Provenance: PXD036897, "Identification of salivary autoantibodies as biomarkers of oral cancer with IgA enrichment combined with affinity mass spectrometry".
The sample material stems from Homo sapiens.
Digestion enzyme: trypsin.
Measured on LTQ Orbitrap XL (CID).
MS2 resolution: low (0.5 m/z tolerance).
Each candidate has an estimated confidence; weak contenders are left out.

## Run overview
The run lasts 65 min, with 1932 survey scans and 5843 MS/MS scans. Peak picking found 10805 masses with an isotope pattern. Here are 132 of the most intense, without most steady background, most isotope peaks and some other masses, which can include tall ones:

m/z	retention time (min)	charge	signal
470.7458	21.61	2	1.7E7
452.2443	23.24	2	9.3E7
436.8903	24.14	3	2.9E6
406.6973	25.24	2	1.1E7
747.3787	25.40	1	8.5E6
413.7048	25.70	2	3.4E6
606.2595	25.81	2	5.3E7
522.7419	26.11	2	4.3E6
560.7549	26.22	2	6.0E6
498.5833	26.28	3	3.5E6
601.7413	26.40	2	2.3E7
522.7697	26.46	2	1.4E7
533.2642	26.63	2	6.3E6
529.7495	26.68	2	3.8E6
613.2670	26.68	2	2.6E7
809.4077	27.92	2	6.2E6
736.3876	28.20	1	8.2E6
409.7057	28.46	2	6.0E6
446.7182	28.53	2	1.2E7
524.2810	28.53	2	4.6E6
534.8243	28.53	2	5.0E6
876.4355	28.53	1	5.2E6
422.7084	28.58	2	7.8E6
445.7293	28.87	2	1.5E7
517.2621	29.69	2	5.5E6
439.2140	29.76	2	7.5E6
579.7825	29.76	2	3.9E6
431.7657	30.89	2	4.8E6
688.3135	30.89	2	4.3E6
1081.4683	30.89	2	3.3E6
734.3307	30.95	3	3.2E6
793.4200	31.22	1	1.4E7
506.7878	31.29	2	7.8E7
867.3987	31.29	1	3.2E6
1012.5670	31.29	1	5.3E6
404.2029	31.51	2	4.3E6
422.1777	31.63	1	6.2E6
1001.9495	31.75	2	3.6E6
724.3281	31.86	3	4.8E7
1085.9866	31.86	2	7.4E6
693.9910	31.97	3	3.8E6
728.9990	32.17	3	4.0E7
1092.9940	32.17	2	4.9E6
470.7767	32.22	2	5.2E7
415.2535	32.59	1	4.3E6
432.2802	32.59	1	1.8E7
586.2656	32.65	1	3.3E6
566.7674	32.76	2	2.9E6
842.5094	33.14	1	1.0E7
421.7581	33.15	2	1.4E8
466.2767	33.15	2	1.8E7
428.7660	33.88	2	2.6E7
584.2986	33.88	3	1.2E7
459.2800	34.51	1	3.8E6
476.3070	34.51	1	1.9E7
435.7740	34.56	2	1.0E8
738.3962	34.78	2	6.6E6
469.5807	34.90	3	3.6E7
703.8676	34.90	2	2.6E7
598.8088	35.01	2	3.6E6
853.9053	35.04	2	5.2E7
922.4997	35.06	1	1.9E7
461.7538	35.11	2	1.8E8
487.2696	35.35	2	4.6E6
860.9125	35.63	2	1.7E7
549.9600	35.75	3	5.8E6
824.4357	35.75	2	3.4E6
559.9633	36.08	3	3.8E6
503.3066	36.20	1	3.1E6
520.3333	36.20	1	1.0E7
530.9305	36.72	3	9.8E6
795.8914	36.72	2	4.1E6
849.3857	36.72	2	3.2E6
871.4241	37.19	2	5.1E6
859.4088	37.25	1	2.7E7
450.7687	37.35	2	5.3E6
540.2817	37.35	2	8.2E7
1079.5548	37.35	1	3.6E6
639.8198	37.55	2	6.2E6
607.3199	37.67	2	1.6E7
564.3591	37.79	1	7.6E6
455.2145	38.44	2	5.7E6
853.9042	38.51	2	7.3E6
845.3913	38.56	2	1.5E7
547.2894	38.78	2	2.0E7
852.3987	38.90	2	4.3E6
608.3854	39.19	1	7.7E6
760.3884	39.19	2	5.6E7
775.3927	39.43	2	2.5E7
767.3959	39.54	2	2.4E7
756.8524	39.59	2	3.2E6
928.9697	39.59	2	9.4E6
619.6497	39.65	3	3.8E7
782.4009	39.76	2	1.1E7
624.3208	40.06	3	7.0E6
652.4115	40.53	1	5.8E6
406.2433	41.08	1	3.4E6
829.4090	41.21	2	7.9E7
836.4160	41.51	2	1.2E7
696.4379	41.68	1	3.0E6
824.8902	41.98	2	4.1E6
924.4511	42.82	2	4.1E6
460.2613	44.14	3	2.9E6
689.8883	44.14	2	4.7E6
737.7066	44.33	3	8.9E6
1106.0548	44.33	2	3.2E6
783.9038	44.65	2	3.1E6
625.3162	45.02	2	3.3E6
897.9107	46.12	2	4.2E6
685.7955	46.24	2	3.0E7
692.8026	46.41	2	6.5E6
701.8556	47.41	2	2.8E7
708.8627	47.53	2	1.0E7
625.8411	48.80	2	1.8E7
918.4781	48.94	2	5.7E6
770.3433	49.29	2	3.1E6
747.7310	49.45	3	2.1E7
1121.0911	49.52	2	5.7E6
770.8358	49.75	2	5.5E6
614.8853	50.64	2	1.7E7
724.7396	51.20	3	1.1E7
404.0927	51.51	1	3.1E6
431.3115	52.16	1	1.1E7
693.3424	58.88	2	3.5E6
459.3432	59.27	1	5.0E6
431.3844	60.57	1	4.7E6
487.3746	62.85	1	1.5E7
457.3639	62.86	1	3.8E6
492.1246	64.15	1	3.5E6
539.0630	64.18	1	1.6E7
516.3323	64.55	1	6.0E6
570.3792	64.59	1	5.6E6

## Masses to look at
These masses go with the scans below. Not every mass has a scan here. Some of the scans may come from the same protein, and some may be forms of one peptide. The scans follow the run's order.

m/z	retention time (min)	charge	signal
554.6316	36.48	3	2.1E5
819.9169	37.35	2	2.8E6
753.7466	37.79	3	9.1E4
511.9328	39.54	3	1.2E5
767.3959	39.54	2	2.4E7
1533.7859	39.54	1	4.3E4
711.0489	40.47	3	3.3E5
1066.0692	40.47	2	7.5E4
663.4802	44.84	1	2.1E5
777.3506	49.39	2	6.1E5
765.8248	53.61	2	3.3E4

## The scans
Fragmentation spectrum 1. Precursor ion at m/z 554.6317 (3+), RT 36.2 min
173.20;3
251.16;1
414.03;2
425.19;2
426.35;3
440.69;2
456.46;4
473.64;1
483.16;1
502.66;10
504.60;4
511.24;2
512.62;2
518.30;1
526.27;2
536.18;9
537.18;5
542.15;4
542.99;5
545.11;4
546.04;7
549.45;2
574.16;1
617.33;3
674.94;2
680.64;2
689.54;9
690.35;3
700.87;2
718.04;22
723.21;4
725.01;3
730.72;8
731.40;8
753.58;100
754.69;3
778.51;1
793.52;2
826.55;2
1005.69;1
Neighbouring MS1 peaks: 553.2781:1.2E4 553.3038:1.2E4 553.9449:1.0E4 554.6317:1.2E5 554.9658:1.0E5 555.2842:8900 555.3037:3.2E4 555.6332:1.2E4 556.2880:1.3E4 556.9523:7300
Fragment matches:
* 426.35 = y6++
* 617.33 = y10++
* 689.54 = y12++
* 718.04 = y13++
* 753.58 = y14++
* 502.66 = y14+++
Suggested sequence: GVAGGSVAVLC[Propionamide]PYNRK
P(correct): 0.30
Source protein: Polymeric immunoglobulin receptor (PIGR, P01833), if the peptide is right

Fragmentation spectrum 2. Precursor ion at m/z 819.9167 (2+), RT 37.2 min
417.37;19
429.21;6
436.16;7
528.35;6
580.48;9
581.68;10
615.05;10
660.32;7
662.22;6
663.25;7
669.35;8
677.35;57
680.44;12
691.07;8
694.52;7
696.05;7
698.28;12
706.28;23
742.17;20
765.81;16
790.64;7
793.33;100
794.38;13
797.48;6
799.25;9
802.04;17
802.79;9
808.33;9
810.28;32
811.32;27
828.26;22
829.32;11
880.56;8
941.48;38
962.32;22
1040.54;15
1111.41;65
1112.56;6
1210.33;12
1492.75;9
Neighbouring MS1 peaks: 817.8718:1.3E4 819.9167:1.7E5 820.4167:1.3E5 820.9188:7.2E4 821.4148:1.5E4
Fragment matches:
* 417.37 = y3+
* 580.48 = y4+
* 677.35 = y5+
* 828.26 = y6+
* 941.48 = y7+
* 1040.54 = y8+
* 1111.41 = y9+
* 1210.33 = y10+
* 706.28 = y13++
* 742.17 = y14++
* 429.21 = b6+
* 528.35 = b7+
* 698.28 = b9+
* 962.32 = b11+
* 1492.75 = b15+
* 660.32 = y5-NH3+
* 680.44 = b9-H2O+
* 793.33 = b10-H2O+
* 794.38 = b10-H2O+ iso1
* 829.32 = y6+ iso1
* 1112.56 = y9+ iso1
Suggested sequence: GVAGGSVAVLC[Trioxidation]PYNRK
P(correct): 0.90
Source protein: Polymeric immunoglobulin receptor (PIGR, P01833)

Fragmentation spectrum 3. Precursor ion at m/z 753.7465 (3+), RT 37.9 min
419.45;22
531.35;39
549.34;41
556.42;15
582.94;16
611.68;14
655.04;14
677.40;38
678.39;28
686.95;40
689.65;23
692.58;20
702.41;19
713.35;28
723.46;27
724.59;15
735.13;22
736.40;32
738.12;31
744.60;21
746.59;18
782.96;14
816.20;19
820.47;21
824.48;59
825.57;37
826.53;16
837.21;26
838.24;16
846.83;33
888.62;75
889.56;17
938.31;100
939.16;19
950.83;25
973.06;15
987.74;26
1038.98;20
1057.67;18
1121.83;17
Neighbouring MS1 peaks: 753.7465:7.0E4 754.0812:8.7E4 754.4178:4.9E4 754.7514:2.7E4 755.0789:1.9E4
Fragment matches:
* 677.40 = y5+
* 837.21 = y6+
* 419.45 = y6++
* 746.59 = y14++
* 531.35 = y15+++
* 824.48 = y16++
* 888.62 = y17++
* 938.31 = y18++
* 987.74 = y19++
* 692.58 = y20+++
* 820.47 = y6-NH3+
* 782.96 = b17-H2O++
* 838.24 = y6+ iso1
Suggested sequence: SPTVVKGVAGGSVAVLC[Carbamidomethyl]PYNRK
P(correct): 0.90
Source protein: Polymeric immunoglobulin receptor (PIGR, P01833)

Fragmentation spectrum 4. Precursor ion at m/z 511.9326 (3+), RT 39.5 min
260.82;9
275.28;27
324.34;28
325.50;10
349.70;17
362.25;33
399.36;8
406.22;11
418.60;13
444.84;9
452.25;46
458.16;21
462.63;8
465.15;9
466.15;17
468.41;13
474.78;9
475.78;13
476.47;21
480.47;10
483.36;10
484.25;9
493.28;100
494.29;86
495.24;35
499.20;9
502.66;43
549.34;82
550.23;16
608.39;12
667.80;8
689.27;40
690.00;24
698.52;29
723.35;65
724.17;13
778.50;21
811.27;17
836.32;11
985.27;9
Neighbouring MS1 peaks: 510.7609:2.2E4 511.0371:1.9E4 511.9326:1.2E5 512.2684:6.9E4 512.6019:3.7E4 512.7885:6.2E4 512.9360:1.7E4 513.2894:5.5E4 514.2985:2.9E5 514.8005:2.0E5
Fragment matches:
* 452.25 = y3+
* 549.34 = y4+
* 275.28 = y4++
* 723.35 = y5+
* 362.25 = y5++
* 836.32 = y6+
* 468.41 = y7++
* 689.27 = y13++
* 698.52 = b9+
* 349.70 = b9++
* 406.22 = b10++
* 493.28 = b11++
* 550.23 = y4+ iso1
* 724.17 = y5+ iso1
Suggested sequence: GVAGGSVAVLC[Propionamide]PYNR
P(correct): 0.40
Source protein: Polymeric immunoglobulin receptor (PIGR, P01833), if the peptide is right

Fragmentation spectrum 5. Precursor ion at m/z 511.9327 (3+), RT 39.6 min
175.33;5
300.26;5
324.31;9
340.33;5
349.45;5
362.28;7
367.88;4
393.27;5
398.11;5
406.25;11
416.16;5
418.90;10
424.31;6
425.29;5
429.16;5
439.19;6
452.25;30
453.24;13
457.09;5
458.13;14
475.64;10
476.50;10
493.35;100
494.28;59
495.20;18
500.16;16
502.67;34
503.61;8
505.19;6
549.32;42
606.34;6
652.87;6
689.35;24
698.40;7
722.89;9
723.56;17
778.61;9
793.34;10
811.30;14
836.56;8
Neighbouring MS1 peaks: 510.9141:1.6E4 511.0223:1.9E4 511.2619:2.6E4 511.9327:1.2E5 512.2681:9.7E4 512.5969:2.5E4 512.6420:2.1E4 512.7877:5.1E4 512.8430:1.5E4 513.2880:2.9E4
Against scan 2, the neutral mass is about 105.04 Da lighter. Shared peaks include that scan's b6+ and b9+. Moved by the same mass, divided by the ion's charge: scan 2's y6+ to 723.56 (y5+ here), y7+ to 836.56 (y6+ here), y14++ to 689.35 (y13++ here).
Fragment matches:
* 175.33 = y1+
* 452.25 = y3+
* 549.32 = y4+
* 723.56 = y5+
* 362.28 = y5++
* 836.56 = y6+
* 418.90 = y6++
* 689.35 = y13++
* 429.16 = b6+
* 300.26 = b8++
* 698.40 = b9+
* 811.30 = b10+
* 406.25 = b10++
* 493.35 = b11++
* 324.31 = b5-H2O+
Suggested sequence: GVAGGSVAVLC[Propionamide]PYNR
P(correct): 0.90
Source protein: Polymeric immunoglobulin receptor (PIGR, P01833)

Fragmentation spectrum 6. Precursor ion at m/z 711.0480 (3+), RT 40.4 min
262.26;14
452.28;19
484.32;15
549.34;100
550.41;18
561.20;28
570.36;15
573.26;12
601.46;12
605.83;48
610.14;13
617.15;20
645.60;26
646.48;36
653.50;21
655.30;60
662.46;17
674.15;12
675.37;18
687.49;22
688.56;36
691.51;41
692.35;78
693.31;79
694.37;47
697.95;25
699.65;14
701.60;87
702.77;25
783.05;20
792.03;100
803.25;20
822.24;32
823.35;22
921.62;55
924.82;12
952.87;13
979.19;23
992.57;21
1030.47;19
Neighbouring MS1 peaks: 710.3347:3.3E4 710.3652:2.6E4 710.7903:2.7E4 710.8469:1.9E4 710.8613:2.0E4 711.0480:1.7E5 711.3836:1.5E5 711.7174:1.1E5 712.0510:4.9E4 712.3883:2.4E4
Relative to scan 5, this peptide measures about 597.35 Da heavier. Shared peaks include that scan's y3+ and y4+. Shifted by that mass, divided by the ion's charge: scan 5's b11++ to 792.03 (b17++ here).
Fragment matches:
* 452.28 = y3+
* 549.34 = y4+
* 822.24 = y6+
* 921.62 = y7+
* 992.57 = y8+
* 484.32 = b5+
* 570.36 = b13++
* 605.83 = b14++
* 655.30 = b15++
* 792.03 = b17++
* 979.19 = b20++
* 783.05 = b17-H2O++
* 646.48 = b15-H2O++ or y12++
* 550.41 = y4+ iso1
Suggested sequence: SPTVVKGVAGGSVAVLC[Carbamidomethyl]PYNR
P(correct): 0.90
Source protein: Polymeric immunoglobulin receptor (PIGR, P01833)

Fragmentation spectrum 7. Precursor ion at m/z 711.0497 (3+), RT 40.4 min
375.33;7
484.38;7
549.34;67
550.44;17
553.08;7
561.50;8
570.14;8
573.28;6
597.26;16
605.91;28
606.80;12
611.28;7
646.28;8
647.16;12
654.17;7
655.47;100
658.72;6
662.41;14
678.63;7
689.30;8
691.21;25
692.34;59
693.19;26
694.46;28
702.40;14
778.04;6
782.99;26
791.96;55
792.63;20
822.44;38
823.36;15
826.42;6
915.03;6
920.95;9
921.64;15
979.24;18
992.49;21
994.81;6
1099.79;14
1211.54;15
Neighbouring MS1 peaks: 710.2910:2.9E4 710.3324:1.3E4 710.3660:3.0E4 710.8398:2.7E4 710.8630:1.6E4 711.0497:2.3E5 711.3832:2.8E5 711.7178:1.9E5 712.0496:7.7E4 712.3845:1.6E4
Same precursor as scan 6 and at about the same time. Recurring here: scan 6's b14++, b15++, b17++, b20++, y4+, y6+, y7+ and y8+.
Fragment matches:
* 549.34 = y4+
* 822.44 = y6+
* 921.64 = y7+
* 992.49 = y8+
* 484.38 = b5+
* 605.91 = b14++
* 655.47 = b15++
* 791.96 = b17++
* 979.24 = b20++
* 691.21 = y5-H2O+
* 692.34 = y5-NH3+
* 561.50 = b13-H2O++
* 782.99 = b17-H2O++
* 647.16 = y12++ or b15-NH3++
* 550.44 = y4+ iso1
* 693.19 = y5-NH3+ iso1
* 823.36 = y6+ iso1
Suggested sequence: SPTVVKGVAGGSVAVLC[Carbamidomethyl]PYNR
P(correct): 0.90
Source protein: Polymeric immunoglobulin receptor (PIGR, P01833)

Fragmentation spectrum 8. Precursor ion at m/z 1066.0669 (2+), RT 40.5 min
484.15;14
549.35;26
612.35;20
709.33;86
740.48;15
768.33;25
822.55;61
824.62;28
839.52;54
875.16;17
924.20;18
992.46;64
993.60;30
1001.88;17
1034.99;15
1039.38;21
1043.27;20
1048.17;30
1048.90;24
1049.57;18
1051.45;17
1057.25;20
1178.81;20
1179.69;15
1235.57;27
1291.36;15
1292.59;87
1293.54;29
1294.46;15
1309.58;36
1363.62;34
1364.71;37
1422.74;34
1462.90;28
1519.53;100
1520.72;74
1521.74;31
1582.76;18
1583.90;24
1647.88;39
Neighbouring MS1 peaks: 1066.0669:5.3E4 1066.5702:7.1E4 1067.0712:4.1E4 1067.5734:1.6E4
The same neutral mass as scan 6, in a different charge state and at about the same time. Shared peaks include that scan's b5+, y4+, y6+ and y8+.
Fragment matches:
* 549.35 = y4+
* 709.33 = y5+
* 822.55 = y6+
* 992.46 = y8+
* 1178.81 = y10+
* 1235.57 = y11+
* 1292.59 = y12+
* 1363.62 = y13+
* 1462.90 = y14+
* 1519.53 = y15+
* 1647.88 = y16+
* 824.62 = y16++
* 484.15 = b5+
* 612.35 = b6+
* 768.33 = b8+
* 839.52 = b9+
* 1309.58 = b15+
* 1422.74 = b16+
* 1582.76 = b17+
* 740.48 = a8+
* 1057.25 = parent-H2O++
* 993.60 = y8+ iso1
* 1179.69 = y10+ iso1
* 1293.54 = y12+ iso1
* 1520.72 = y15+ iso1
Suggested sequence: SPTVVKGVAGGSVAVLC[Carbamidomethyl]PYNR
P(correct): 0.99
Source protein: Polymeric immunoglobulin receptor (PIGR, P01833)

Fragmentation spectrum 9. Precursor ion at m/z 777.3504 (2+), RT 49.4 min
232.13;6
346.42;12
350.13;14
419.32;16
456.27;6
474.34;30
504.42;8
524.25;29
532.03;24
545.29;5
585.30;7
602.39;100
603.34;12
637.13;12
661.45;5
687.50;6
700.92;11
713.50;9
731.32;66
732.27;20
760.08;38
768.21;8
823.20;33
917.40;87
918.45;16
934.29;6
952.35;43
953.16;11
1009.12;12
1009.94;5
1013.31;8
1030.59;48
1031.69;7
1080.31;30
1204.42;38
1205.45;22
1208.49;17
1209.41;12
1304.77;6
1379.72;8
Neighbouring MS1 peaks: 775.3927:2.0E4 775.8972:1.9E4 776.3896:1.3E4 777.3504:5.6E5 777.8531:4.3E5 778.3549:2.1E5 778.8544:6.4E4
Fragment matches:
* 232.13 = y2+
* 346.42 = y3+
* 474.34 = y4+
* 545.29 = y5+
* 602.39 = y6+
* 731.32 = y7+
* 917.40 = y8+
* 1030.59 = y9+
* 1204.42 = y10+
* 350.13 = b2+
* 524.25 = b3+
* 637.13 = b4+
* 823.20 = b5+
* 952.35 = b6+
* 1080.31 = b8+
* 1208.49 = b9+
* 1379.72 = b11+
* 456.27 = y4-H2O+
* 585.30 = y6-NH3+
* 1013.31 = y9-NH3+
* 934.29 = b6-H2O+
* 1304.77 = b10-H2O+
* 768.21 = parent-H2O++
* 603.34 = y6+ iso1
* 732.27 = y7+ iso1
* 918.45 = y8+ iso1
* 953.16 = b6+ iso1
* 1031.69 = y9+ iso1
* 1205.45 = y10+ iso1
* 1209.41 = b9+ iso1
Suggested sequence: YWC[Propionamide]LWEGAQNGR
P(correct): 0.90
Source protein: Polymeric immunoglobulin receptor (PIGR, P01833)

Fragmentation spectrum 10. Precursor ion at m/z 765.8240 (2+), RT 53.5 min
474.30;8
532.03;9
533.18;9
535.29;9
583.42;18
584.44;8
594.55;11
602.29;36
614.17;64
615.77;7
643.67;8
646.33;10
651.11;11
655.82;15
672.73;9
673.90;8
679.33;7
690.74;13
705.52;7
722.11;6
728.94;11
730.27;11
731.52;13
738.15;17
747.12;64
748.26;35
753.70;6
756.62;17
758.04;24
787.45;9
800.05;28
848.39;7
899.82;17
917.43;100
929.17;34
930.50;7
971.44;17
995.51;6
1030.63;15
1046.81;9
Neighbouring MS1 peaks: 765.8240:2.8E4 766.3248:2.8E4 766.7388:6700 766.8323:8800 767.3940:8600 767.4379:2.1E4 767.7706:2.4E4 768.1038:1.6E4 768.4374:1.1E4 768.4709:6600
Fragment matches:
* 474.30 = y4+
* 602.29 = y6+
* 731.52 = y7+
* 917.43 = y8+
* 1030.63 = y9+
* 614.17 = b4+
* 929.17 = b6+
* 756.62 = parent-H2O++
Suggested sequence: YWC[Trioxidation]LWEGAQNGR
P(correct): 0.40
Source protein: Polymeric immunoglobulin receptor (PIGR, P01833), if the peptide is right

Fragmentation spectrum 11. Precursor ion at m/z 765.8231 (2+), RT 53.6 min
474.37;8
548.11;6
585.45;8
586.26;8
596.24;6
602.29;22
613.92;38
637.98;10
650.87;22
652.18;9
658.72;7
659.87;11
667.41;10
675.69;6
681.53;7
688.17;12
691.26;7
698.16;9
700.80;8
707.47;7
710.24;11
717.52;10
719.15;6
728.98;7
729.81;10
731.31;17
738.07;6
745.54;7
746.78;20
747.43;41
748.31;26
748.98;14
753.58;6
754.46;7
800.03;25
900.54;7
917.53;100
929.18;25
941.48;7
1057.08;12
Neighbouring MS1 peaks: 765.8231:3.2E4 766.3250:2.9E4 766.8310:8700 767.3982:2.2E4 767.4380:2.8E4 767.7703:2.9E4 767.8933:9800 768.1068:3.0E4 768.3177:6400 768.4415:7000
Fragment matches:
* 474.37 = y4+
* 602.29 = y6+
* 731.31 = y7+
* 917.53 = y8+
* 613.92 = b4+
* 800.03 = b5+
* 929.18 = b6+
* 596.24 = b4-H2O+
* 586.26 = a4+
Suggested sequence: YWC[Trioxidation]LWEGAQNGR
P(correct): 0.30
Source protein: Polymeric immunoglobulin receptor (PIGR, P01833), if the peptide is right

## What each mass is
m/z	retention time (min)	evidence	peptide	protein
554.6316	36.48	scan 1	GVAGGSVAVLC[Propionamide]PYNRK (only a guess)	PIGR, if the peptide is right
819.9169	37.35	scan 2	GVAGGSVAVLC[Trioxidation]PYNRK	PIGR
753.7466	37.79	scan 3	SPTVVKGVAGGSVAVLC[Carbamidomethyl]PYNRK	PIGR
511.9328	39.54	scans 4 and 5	GVAGGSVAVLC[Propionamide]PYNR	PIGR
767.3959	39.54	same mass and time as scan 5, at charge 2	GVAGGSVAVLC[Propionamide]PYNR	PIGR
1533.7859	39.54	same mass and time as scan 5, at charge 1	GVAGGSVAVLC[Propionamide]PYNR	PIGR
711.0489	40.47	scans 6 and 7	SPTVVKGVAGGSVAVLC[Carbamidomethyl]PYNR	PIGR
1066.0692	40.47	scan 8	SPTVVKGVAGGSVAVLC[Carbamidomethyl]PYNR	PIGR
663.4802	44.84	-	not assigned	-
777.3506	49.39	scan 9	YWC[Propionamide]LWEGAQNGR	PIGR
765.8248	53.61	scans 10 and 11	YWC[Trioxidation]LWEGAQNGR (only a guess)	PIGR, if the peptide is right

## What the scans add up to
- Scans 2, 3, 5, 6, 7, 8 and 9: 5 peptides of Polymeric immunoglobulin receptor (PIGR, P01833). These scans cover residues 355-376 and 383-394 of its 764 residues. Scans 1, 4, 10 and 11 may belong here too.